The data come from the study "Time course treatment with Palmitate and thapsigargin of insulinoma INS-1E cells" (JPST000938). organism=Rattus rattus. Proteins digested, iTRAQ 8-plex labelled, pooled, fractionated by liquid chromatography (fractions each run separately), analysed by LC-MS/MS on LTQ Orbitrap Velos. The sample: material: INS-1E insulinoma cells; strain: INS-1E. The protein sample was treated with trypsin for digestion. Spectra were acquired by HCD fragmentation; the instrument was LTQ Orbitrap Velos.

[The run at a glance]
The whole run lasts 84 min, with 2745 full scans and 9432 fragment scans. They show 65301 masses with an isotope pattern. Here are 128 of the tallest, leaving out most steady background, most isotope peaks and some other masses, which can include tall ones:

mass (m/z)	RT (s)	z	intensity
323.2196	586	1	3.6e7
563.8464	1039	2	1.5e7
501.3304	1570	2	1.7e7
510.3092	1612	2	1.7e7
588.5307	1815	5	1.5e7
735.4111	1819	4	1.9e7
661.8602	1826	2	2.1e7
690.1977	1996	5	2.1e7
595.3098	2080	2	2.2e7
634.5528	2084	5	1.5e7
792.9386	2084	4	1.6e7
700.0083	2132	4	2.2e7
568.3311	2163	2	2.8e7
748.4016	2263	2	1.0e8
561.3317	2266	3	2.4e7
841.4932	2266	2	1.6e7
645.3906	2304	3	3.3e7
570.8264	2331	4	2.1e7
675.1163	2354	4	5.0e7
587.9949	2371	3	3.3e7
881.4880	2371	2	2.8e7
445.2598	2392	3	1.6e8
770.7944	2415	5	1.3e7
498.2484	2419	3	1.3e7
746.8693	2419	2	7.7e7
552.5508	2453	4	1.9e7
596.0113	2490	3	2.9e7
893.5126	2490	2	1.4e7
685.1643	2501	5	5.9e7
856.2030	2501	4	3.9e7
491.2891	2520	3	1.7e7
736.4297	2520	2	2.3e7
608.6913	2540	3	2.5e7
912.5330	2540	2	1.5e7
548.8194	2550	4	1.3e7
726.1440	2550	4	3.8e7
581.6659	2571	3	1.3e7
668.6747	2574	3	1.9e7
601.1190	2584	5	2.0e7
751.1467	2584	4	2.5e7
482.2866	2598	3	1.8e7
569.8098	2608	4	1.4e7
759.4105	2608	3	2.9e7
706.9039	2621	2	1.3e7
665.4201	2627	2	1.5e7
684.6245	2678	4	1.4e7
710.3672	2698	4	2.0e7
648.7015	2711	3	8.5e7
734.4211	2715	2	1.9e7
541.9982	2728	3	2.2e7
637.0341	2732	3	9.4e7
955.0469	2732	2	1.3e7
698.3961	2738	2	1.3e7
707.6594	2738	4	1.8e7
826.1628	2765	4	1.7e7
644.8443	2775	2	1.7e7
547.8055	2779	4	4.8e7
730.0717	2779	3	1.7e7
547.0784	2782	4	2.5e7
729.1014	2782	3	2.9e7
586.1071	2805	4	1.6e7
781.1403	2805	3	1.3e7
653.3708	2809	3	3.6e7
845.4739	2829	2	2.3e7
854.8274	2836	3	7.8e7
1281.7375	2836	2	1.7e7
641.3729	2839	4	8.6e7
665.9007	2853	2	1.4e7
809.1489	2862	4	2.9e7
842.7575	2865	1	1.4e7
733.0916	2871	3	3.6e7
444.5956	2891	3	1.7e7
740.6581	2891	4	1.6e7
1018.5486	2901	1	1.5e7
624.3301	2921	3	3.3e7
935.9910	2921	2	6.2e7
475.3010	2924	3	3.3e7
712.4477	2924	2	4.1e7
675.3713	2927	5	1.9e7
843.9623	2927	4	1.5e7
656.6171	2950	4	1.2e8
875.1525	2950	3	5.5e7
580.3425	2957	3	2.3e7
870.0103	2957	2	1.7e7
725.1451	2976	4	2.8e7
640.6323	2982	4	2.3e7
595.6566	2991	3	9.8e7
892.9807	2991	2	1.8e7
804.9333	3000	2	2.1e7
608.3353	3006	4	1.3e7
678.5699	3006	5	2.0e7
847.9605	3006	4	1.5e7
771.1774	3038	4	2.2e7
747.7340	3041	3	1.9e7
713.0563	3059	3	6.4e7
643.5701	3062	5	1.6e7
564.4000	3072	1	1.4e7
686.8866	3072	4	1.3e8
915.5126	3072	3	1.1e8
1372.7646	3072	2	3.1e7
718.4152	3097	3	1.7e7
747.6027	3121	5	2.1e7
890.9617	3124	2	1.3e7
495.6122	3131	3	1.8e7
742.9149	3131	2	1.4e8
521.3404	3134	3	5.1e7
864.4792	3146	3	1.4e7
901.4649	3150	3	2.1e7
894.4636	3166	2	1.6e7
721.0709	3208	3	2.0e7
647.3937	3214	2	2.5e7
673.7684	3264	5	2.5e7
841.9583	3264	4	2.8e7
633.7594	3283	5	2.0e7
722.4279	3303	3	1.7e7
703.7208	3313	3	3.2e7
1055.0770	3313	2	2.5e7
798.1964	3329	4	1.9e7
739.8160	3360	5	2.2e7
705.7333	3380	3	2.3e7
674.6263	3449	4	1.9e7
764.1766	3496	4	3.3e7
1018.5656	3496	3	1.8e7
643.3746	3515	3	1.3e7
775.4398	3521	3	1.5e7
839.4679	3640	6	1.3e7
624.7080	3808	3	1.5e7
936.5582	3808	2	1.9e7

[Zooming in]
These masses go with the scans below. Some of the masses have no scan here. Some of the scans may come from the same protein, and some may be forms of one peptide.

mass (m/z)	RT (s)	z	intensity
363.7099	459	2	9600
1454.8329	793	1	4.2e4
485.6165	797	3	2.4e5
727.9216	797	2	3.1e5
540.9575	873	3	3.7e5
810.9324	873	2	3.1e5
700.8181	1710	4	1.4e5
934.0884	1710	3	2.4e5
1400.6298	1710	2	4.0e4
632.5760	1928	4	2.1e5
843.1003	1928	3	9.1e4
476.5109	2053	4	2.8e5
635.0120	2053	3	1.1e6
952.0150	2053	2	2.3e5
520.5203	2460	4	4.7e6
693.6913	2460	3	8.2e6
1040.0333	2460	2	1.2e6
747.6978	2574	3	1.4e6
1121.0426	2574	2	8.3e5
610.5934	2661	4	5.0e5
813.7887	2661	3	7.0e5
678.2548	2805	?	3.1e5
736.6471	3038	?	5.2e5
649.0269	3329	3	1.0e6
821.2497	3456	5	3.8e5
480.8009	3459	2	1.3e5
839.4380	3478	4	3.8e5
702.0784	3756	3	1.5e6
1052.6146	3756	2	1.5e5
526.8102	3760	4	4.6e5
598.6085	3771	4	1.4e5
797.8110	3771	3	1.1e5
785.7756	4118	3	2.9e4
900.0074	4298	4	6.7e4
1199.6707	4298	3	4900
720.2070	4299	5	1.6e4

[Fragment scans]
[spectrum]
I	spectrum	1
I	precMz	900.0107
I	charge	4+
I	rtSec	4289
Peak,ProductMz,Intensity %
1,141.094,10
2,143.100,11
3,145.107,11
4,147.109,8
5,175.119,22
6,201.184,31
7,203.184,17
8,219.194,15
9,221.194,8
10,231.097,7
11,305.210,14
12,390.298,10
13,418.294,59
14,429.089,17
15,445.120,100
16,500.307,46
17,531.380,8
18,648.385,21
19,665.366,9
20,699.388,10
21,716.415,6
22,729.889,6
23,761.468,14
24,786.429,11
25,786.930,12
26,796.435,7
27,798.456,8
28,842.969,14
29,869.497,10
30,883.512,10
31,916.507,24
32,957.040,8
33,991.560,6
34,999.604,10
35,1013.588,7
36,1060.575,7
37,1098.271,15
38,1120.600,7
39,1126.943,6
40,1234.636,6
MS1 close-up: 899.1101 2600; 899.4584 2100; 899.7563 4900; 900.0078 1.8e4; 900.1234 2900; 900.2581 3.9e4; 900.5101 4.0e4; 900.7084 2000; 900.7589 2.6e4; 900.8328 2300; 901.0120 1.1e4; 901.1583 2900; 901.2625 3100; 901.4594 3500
What it could be:
  (+304.21)-ITELTEENVK(+304.21)FIIENTDLAVANSIRR [0.99]
Protein: DNA-directed RNA polymerase II subunit RPB3 (Polr2c, A0A8I6G683, Rattus norvegicus)
Matched peaks:
ion	m/z
y1	175.119
y6	716.415
y9	999.604
y9^2	500.307
y12^2	665.366
y13^2	729.889
y14^2	786.429
y15^2	842.969
y16^2	916.507
y20^3	869.497
y25^3	1060.575
b1	418.294
b3	648.385
b4	761.468
b6	991.560
b7	1120.600
b8	1234.636
b10^2	883.512
b11^2	957.040
b12^2	1013.588
y6-NH3	699.388
y7-NH3	798.456
a1	390.298
int TE	231.097
tag ion	305.210
y14^2 M+1	786.930

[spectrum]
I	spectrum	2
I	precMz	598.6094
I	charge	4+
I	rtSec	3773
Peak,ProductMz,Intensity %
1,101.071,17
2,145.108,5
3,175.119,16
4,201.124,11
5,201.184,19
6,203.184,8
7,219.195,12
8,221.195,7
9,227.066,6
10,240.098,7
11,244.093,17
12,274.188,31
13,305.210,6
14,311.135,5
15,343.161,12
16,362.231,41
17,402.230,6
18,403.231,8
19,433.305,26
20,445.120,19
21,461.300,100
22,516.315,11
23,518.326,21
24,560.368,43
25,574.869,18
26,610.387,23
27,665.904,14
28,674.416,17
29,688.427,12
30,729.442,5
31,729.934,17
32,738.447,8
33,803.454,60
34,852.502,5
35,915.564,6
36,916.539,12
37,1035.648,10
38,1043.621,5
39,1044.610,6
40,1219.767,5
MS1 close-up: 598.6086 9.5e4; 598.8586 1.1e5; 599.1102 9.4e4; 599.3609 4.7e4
What it could be:
  (+304.21)-GVVQDLQQAISK(+304.21)LEVR [0.99]
Protein: Elongation factor 1-delta (Eef1d, Q68FR9, Rattus norvegicus)
Matched peaks:
ion	m/z
y1	175.119
y2	274.188
y3	403.231
y4	516.315
y6	1035.648
y6^2	518.326
y7^2	574.869
y8	1219.767
y8^2	610.387
y9^2	674.416
y10^2	738.447
y12^2	852.502
b1	362.231
b2	461.300
b3	560.368
b4	688.427
b5	803.454
b6	916.539
b7	1044.610
y9-NH3^2	665.904
y10-H2O^2	729.442
y10-NH3^2	729.934
a2	433.305
int IS	201.124
int QD	244.093
int VQD	343.161
imm Q	101.071
tag ion	305.210

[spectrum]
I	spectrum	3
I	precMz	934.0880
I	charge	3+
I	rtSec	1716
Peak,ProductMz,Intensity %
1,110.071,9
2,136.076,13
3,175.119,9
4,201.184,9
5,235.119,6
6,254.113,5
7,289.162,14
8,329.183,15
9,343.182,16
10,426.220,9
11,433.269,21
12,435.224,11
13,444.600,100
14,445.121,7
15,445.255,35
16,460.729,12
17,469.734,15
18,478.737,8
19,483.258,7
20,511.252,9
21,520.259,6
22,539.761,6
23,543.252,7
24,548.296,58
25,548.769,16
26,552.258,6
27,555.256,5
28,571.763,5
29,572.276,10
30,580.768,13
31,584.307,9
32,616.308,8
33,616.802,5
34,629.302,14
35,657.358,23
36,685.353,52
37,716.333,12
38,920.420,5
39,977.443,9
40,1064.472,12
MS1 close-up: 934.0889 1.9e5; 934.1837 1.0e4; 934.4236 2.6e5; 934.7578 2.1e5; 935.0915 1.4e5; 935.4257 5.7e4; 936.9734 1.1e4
What it could be:
  (+304.21)-QDHPSSM(+15.99)GVYGQESGGFSGPGENR [0.99]
Protein: EWS RNA-binding protein 1 (Ewsr1, A0A140UHY3, Rattus norvegicus)
Matched peaks:
ion	m/z
y1	175.119
y2	289.162
y5	572.276
y6	629.302
y7	716.333
y9	920.420
y10	977.443
y11	1064.472
b1	433.269
b2	548.296
b3	685.353
b3^2	343.182
b5^2	435.224
b6^2	478.737
b7^2	552.258
b8^2	580.768
y5-NH3	555.256
b5-H2O^2	426.220
b6-H2O^2	469.734
b7-H2O^2	543.252
b8-H2O^2	571.763
a3	657.358
int HP	235.119
imm H	110.071
imm Y	136.076

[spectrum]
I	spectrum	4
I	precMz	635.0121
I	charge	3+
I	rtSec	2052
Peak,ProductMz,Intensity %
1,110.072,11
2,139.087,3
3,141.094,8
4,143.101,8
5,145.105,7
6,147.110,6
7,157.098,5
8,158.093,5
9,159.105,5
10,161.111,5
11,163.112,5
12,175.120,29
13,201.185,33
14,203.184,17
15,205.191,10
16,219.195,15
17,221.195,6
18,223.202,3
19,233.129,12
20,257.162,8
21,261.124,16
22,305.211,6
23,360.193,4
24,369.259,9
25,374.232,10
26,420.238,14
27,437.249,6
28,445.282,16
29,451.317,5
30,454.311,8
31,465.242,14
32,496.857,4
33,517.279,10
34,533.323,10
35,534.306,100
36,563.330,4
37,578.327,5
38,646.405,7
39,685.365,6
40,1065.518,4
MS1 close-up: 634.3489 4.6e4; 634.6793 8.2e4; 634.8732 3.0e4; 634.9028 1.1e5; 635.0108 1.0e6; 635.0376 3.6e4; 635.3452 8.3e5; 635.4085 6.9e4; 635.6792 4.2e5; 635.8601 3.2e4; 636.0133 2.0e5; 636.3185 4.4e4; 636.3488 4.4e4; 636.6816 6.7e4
What it could be:
  (+304.21)-C(+57.02)LK(+304.21)DEDPYVR [0.99]
Protein: AP-1 complex subunit beta-1 (Ap1b1, P52303, Rattus norvegicus) (or a close relative)
Matched peaks:
ion	m/z
y1	175.120
y3	437.249
y4	534.306
b1	465.242
b2	578.327
b4^2	563.330
b6^2	685.365
y1-NH3	158.093
y2-NH3	257.162
y4-NH3	517.279
int PY-CO	233.129
int PY	261.124
int PYV	360.193
tag ion	305.211

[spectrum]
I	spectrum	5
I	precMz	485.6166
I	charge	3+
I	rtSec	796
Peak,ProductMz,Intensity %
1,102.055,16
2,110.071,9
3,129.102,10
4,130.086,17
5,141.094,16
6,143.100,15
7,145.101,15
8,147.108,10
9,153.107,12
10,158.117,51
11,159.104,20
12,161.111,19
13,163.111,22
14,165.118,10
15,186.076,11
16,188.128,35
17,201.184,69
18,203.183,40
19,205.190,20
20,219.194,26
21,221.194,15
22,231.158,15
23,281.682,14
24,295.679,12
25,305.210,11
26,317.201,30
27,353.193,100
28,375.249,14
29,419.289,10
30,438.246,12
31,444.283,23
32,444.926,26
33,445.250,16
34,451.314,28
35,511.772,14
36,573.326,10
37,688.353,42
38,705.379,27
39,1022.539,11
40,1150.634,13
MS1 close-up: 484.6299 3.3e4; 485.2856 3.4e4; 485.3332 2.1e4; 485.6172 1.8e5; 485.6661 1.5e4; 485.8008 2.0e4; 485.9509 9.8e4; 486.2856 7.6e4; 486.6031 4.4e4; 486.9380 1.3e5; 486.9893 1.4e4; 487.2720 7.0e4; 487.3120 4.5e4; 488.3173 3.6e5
What it could be:
  (+304.21)-REDLGEK(+304.21) [0.99]
Protein: Protein transport protein Sec31A (Sec31a, Q9Z2Q1, Rattus norvegicus)
Matched peaks:
ion	m/z
y1	451.314
b1^2	231.158
b2^2	295.679
b3	705.379
b3^2	353.193
b5^2	438.246
b2-NH3	573.326
b3-NH3	688.353
imm E	102.055
tag ion	305.210

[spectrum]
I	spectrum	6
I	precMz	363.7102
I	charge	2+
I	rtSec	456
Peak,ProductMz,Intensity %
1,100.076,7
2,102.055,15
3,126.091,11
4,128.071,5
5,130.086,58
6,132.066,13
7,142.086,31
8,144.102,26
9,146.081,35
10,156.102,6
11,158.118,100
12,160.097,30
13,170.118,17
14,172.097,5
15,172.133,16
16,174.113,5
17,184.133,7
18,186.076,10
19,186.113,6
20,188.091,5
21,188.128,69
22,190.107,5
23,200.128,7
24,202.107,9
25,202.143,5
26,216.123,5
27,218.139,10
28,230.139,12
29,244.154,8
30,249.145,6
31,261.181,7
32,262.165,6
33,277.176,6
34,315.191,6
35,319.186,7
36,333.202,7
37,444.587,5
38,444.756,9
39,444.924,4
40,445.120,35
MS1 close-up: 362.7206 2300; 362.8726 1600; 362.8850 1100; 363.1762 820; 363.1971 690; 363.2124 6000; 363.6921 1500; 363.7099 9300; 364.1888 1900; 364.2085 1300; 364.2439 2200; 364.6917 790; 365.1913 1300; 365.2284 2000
What it could be: no peptide assigned

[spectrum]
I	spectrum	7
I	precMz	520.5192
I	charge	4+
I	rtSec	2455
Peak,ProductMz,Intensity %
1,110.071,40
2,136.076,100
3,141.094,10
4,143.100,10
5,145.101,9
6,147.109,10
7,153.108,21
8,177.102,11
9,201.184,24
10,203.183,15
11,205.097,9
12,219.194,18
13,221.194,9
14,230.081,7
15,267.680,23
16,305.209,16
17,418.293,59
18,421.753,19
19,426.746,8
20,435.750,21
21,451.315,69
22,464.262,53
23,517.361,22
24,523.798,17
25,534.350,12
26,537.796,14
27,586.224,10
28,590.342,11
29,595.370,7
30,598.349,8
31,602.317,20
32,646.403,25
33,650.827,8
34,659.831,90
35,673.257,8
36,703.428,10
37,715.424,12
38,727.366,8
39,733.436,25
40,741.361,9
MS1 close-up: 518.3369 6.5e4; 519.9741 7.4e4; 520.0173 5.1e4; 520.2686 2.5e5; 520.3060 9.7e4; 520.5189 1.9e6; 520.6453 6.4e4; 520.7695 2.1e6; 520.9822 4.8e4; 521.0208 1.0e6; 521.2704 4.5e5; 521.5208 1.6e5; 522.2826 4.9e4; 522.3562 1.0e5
What it could be:
  (+304.21)-LVESHGFEDYM(+15.99)K(+304.21) [0.99]
Protein: Fatty acid-binding protein 5 (Fabp5, P55053, Rattus norvegicus)
Matched peaks:
ion	m/z
y1	451.315
y2	598.349
b1	418.293
b2	517.361
b3	646.403
b4	733.436
b5^2	435.750
b6^2	464.262
b7^2	537.796
b8^2	602.317
b9^2	659.831
b10^2	741.361
y2-CH4SO	534.350
b4-H2O	715.424
b5-H2O^2	426.746
b9-H2O^2	650.827
int GF-CO	177.102
int GF	205.097
imm H	110.071
imm Y	136.076
tag ion	305.209

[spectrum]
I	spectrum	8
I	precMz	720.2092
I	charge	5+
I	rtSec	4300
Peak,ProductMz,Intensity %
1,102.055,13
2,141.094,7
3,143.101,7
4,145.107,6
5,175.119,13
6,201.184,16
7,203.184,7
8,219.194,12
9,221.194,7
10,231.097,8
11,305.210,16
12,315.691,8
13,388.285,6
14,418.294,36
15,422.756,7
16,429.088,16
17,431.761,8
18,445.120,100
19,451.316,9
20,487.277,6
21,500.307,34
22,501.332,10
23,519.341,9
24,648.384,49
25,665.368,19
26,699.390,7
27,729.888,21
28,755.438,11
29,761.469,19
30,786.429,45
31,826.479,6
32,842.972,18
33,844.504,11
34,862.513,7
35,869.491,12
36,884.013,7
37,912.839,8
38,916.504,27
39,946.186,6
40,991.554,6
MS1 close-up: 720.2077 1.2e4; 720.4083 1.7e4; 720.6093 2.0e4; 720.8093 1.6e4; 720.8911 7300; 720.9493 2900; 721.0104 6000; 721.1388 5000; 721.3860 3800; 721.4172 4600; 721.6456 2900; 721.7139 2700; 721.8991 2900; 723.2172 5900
The same neutral mass as scan 1, in a different charge state and at about the same time. Recurring here: scan 1's y1, y9^2, y12^2, y13^2, y14^2, y15^2, y16^2 and y20^3.
What it could be:
  (+304.21)-ITELTEENVK(+304.21)FIIENTDLAVANSIRR [0.99]
Protein: DNA-directed RNA polymerase II subunit RPB3 (Polr2c, A0A8I6G683, Rattus norvegicus)
Matched peaks:
ion	m/z
y1	175.119
y9^2	500.307
y12^2	665.368
y13^2	729.888
y14^2	786.429
y15^2	842.972
y16^2	916.504
y17^3	755.438
y19^3	826.479
y20^3	869.491
y22^3	946.186
b1	418.294
b2	519.341
b3	648.384
b4	761.469
b5	862.513
b6	991.554
y6-NH3	699.390
b2-H2O	501.332
b5-H2O	844.504
int TE	231.097
imm E	102.055
tag ion	305.210

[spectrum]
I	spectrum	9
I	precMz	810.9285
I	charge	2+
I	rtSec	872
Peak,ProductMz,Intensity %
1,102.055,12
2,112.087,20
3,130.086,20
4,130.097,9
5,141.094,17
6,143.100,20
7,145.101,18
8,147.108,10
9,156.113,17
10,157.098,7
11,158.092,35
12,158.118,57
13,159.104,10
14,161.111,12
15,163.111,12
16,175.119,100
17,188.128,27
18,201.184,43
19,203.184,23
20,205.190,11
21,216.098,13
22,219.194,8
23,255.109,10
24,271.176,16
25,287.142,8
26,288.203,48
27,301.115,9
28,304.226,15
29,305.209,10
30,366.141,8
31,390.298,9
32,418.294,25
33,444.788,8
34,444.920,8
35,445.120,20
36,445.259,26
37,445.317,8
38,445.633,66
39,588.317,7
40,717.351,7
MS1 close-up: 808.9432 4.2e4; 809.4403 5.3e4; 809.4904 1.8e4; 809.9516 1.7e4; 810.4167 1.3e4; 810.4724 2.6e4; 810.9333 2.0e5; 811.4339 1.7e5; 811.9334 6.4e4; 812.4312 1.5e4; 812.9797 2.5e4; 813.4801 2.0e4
What it could be:
  (+304.21)-ISQRDENGELR [0.99]
Protein: Protein phosphatase 1G (Ppm1g, F1LNI5, Rattus norvegicus)
Matched peaks:
ion	m/z
y1	175.119
y2	288.203
y5	588.317
y6	717.351
b1	418.294
y1-NH3	158.092
y2-NH3	271.176
a1	390.298
int ENG	301.115
imm E	102.055
imm R-NH3	112.087
tag ion	305.209

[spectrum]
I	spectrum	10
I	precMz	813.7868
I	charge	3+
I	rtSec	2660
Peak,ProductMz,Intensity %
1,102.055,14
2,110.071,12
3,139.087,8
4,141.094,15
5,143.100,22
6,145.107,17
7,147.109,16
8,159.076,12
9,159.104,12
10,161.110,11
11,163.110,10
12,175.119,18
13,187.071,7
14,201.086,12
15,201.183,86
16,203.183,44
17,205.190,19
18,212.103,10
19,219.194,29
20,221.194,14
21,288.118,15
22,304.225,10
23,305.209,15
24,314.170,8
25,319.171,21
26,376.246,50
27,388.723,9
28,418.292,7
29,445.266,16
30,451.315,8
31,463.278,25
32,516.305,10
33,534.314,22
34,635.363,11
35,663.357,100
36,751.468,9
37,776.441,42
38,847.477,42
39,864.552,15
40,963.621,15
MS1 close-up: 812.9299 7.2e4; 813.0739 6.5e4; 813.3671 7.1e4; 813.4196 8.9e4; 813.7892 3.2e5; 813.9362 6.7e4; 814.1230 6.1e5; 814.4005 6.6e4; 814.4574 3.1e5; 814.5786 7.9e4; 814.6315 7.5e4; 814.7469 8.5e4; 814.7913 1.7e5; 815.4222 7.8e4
What it could be:
  (+304.21)-ASAELALGENSEVLK(+304.21)SGR [0.99]
Protein: Aspartate aminotransferase, mitochondrial (Got2, P00507, Rattus norvegicus)
Matched peaks:
ion	m/z
y1	175.119
y3	319.171
y4	751.468
y5	864.552
y6	963.621
b1	376.246
b2	463.278
b3	534.314
b4	663.357
b5	776.441
b6	847.477
b2-H2O	445.266
b3-H2O	516.305
a4	635.363
int SA	159.076
int GE	187.071
int AE	201.086
int SAE	288.118
int AEL	314.170
imm E	102.055
tag ion	305.209

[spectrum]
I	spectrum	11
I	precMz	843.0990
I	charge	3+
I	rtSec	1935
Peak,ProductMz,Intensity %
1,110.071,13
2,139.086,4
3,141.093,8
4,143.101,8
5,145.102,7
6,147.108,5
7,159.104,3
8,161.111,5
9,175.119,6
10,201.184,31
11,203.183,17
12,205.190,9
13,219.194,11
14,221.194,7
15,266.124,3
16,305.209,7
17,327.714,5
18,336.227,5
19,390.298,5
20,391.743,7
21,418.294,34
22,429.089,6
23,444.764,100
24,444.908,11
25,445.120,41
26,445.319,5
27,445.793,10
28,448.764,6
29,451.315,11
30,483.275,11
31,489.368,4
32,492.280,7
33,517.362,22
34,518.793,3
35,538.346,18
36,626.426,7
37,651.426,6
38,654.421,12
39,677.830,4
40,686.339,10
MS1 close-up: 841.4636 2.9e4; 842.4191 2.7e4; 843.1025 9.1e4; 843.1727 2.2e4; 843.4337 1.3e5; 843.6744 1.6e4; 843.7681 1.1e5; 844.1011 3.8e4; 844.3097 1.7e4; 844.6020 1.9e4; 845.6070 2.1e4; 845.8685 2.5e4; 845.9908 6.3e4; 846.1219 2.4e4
What it could be:
  (+304.21)-LVHQNSASDDAEASM(+15.99)ISK(+304.21) [0.99]
Protein: Cullin-1 (Cul1, A0A8I5Y0H0, Rattus norvegicus)
Matched peaks:
ion	m/z
y1	451.315
y2	538.346
y3	651.426
b1	418.294
b2	517.362
b3	654.421
b3^2	327.714
b4^2	391.743
b5^2	448.764
b6^2	492.280
b10^2	686.339
b6-H2O^2	483.275
b7-H2O^2	518.793
b10-NH3^2	677.830
a1	390.298
a2	489.368
a3	626.426
imm H	110.071
tag ion	305.209

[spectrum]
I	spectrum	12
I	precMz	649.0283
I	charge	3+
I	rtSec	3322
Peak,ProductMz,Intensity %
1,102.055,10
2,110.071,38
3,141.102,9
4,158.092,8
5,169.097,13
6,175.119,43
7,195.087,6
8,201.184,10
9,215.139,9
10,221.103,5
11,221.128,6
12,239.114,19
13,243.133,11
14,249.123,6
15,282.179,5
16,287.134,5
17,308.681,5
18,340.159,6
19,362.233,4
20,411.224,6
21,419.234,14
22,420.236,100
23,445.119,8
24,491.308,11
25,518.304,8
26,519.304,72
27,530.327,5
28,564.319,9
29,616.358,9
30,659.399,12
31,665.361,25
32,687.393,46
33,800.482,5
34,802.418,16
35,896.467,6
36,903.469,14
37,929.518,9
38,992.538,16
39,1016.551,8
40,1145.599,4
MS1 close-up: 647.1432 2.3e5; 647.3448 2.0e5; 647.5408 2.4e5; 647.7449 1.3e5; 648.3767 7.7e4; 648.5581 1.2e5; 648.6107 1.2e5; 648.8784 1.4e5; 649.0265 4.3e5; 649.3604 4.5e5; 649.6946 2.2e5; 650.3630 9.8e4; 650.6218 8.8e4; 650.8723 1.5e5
What it could be:
  (+304.21)-DVPAIEITHTFLER [0.99]
Protein: Amine oxidase [flavin-containing] A (Maoa, P21396, Rattus norvegicus)
Matched peaks:
ion	m/z
y1	175.119
y4	564.319
y5	665.361
y6	802.418
y7	903.469
y8	1016.551
y9	1145.599
b1	420.236
b2	519.304
b3	616.358
b4	687.393
b5	800.482
b6	929.518
y1-NH3	158.092
y2-NH3	287.134
a2	491.308
a4	659.399
int PA-CO	141.102
int PA	169.097
int IT	215.139
int TH-H2O	221.103
int TF-CO	221.128
int TH	239.114
int IE	243.133
int TF	249.123
int PAI	282.179
int THT	340.159
int PAIE	411.224
imm E	102.055
imm H	110.071

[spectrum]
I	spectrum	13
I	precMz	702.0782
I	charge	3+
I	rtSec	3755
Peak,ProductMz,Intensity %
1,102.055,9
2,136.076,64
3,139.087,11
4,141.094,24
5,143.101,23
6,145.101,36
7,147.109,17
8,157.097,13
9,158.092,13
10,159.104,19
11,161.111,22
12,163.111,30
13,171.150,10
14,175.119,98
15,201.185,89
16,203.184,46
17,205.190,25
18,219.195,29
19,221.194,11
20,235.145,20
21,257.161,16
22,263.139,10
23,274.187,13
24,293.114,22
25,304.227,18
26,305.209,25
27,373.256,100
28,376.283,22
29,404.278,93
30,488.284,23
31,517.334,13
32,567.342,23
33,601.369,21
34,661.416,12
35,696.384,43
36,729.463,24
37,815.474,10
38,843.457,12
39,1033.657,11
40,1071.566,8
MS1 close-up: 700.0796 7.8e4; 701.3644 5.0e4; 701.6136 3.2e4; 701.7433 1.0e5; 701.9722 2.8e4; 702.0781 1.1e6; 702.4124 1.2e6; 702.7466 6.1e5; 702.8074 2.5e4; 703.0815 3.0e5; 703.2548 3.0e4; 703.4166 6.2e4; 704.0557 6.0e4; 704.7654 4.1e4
What it could be:
  (+304.21)-VYEFLDK(+304.21)LDVVR [0.99]
Protein: 26S proteasome non-ATPase regulatory subunit 3 (Psmd3, A6HIT6, Rattus norvegicus)
Matched peaks:
ion	m/z
y1	175.119
y2	274.187
y3	373.256
y4	488.284
y5	601.369
y6	1033.657
y6^2	517.334
b1	404.278
b2	567.342
b3	696.384
b4	843.457
b6	1071.566
y1-NH3	158.092
y2-NH3	257.161
a1	376.283
int YE	293.114
int LDK(+304.21)	661.416
imm E	102.055
imm Y	136.076
tag ion	305.209

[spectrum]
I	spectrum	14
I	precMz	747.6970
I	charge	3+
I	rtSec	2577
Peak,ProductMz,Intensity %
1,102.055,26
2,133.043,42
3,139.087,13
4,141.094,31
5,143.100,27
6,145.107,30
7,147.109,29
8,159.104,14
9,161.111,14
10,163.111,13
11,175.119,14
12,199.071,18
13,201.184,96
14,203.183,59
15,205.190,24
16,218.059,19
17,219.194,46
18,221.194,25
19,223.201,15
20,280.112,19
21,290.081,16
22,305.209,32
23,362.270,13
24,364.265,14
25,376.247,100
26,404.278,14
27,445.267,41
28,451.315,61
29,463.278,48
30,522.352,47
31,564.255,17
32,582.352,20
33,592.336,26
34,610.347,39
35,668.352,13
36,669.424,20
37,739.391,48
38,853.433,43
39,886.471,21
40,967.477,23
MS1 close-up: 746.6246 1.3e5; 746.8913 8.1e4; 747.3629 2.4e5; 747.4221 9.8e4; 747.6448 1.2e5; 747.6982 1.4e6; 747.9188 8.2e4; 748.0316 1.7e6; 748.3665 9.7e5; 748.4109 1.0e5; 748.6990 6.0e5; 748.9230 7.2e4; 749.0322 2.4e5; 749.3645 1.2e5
What it could be:
  (+304.21)-ASFENNC(+57.02)EVGC(+57.02)FAK(+304.21) [0.99]
Protein: Eukaryotic translation initiation factor 6 (Eif6, Q3KRD8, Rattus norvegicus)
Matched peaks:
ion	m/z
y1	451.315
y2	522.352
y3	669.424
y5	886.471
b1	376.247
b2	463.278
b3	610.347
b4	739.391
b5	853.433
b6	967.477
b2-H2O	445.267
b3-H2O	592.336
a3	582.352
int GC(+57.02)	218.059
int C(+57.02)E	290.081
imm E	102.055
imm C(cam)	133.043
tag ion	305.209

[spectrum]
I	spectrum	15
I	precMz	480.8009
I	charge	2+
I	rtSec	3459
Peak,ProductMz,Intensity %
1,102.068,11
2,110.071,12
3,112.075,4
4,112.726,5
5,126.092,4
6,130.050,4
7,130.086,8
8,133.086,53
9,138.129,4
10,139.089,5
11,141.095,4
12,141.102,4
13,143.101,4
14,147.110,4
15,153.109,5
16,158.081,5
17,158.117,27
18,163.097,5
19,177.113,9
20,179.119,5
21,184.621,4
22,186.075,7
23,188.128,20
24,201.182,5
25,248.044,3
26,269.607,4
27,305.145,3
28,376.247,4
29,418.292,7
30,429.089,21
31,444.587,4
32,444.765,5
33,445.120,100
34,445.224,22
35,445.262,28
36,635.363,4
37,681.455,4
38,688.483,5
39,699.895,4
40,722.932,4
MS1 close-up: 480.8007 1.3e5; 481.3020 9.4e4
What it could be: unidentified

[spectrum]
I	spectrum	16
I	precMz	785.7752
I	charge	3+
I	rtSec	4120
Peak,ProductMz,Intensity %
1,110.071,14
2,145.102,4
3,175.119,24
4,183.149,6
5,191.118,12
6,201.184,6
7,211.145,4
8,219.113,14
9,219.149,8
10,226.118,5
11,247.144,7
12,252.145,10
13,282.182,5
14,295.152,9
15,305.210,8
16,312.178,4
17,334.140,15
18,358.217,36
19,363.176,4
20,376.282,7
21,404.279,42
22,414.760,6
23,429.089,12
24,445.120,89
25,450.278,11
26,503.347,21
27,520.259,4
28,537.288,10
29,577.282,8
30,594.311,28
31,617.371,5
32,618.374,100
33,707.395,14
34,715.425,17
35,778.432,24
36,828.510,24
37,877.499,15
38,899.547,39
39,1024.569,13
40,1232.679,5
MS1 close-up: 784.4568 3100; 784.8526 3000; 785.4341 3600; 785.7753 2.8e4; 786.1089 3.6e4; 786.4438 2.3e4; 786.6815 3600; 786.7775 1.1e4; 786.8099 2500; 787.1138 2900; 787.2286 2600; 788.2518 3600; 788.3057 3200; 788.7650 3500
What it could be:
  (+304.21)-VVDPLAFADVFVALGPQHR [0.99]
Protein: Hyaluronan and proteoglycan link protein 4 (Hapln4, A0ABK0LGA2, Rattus norvegicus)
Matched peaks:
ion	m/z
y1	175.119
y2	312.178
y4	537.288
y5	594.311
y6	707.395
y7	778.432
y8	877.499
y9	1024.569
b1	404.279
b2	503.347
b3	618.374
b4	715.425
b5	828.510
b6	899.547
b9	1232.679
y2-NH3	295.152
y4-NH3	520.259
y5-NH3	577.282
a1	376.282
int PL-CO	183.149
int AF-CO	191.118
int PL	211.145
int AF	219.113
int VF-CO	219.149
int PQ	226.118
int VF	247.144
int PLA	282.182
int FAD	334.140
int PQH	363.176
imm H	110.071
tag ion	305.210

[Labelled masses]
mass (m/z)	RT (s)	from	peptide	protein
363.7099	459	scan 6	unlabelled	-
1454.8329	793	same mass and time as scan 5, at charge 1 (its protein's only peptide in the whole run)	(+304.21)-REDLGEK(+304.21)	Sec31a (rests on one peptide)
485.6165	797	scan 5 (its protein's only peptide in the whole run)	(+304.21)-REDLGEK(+304.21)	Sec31a (rests on one peptide)
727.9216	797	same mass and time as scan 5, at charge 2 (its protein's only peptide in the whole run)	(+304.21)-REDLGEK(+304.21)	Sec31a (rests on one peptide)
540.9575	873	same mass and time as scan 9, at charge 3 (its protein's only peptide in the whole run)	(+304.21)-ISQRDENGELR	Ppm1g (rests on one peptide)
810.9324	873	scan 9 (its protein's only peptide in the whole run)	(+304.21)-ISQRDENGELR	Ppm1g (rests on one peptide)
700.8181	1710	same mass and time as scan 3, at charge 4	(+304.21)-QDHPSSM(+15.99)GVYGQESGGFSGPGENR	Ewsr1
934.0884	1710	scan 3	(+304.21)-QDHPSSM(+15.99)GVYGQESGGFSGPGENR	Ewsr1
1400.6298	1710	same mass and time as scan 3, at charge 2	(+304.21)-QDHPSSM(+15.99)GVYGQESGGFSGPGENR	Ewsr1
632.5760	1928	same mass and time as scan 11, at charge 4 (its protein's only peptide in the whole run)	(+304.21)-LVHQNSASDDAEASM(+15.99)ISK(+304.21)	Cul1 (rests on one peptide)
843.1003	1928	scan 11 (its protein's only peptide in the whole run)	(+304.21)-LVHQNSASDDAEASM(+15.99)ISK(+304.21)	Cul1 (rests on one peptide)
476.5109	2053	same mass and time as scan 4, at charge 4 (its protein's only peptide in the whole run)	(+304.21)-C(+57.02)LK(+304.21)DEDPYVR	Ap1b1 (or a close relative) (rests on one peptide)
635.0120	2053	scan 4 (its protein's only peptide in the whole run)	(+304.21)-C(+57.02)LK(+304.21)DEDPYVR	Ap1b1 (or a close relative) (rests on one peptide)
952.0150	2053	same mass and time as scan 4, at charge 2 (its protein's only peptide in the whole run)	(+304.21)-C(+57.02)LK(+304.21)DEDPYVR	Ap1b1 (or a close relative) (rests on one peptide)
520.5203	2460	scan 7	(+304.21)-LVESHGFEDYM(+15.99)K(+304.21)	Fabp5
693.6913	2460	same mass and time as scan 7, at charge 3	(+304.21)-LVESHGFEDYM(+15.99)K(+304.21)	Fabp5
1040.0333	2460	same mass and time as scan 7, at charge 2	(+304.21)-LVESHGFEDYM(+15.99)K(+304.21)	Fabp5
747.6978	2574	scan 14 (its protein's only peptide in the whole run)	(+304.21)-ASFENNC(+57.02)EVGC(+57.02)FAK(+304.21)	Eif6 (rests on one peptide)
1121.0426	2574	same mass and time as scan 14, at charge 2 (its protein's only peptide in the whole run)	(+304.21)-ASFENNC(+57.02)EVGC(+57.02)FAK(+304.21)	Eif6 (rests on one peptide)
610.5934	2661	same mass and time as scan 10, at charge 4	(+304.21)-ASAELALGENSEVLK(+304.21)SGR	Got2
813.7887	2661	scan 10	(+304.21)-ASAELALGENSEVLK(+304.21)SGR	Got2
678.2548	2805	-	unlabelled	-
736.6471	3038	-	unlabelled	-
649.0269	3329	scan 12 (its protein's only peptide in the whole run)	(+304.21)-DVPAIEITHTFLER	Maoa (rests on one peptide)
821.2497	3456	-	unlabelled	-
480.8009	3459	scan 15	unlabelled	-
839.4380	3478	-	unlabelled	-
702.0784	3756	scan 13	(+304.21)-VYEFLDK(+304.21)LDVVR	Psmd3
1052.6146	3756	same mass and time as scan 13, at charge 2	(+304.21)-VYEFLDK(+304.21)LDVVR	Psmd3
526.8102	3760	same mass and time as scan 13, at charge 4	(+304.21)-VYEFLDK(+304.21)LDVVR	Psmd3
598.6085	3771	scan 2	(+304.21)-GVVQDLQQAISK(+304.21)LEVR	Eef1d
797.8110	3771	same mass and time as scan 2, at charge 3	(+304.21)-GVVQDLQQAISK(+304.21)LEVR	Eef1d
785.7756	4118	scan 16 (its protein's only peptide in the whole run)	(+304.21)-VVDPLAFADVFVALGPQHR	Hapln4 (rests on one peptide)
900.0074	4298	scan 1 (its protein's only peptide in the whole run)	(+304.21)-ITELTEENVK(+304.21)FIIENTDLAVANSIRR	Polr2c (rests on one peptide)
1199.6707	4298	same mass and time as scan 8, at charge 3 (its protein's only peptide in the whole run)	(+304.21)-ITELTEENVK(+304.21)FIIENTDLAVANSIRR	Polr2c (rests on one peptide)
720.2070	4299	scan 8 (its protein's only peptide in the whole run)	(+304.21)-ITELTEENVK(+304.21)FIIENTDLAVANSIRR	Polr2c (rests on one peptide)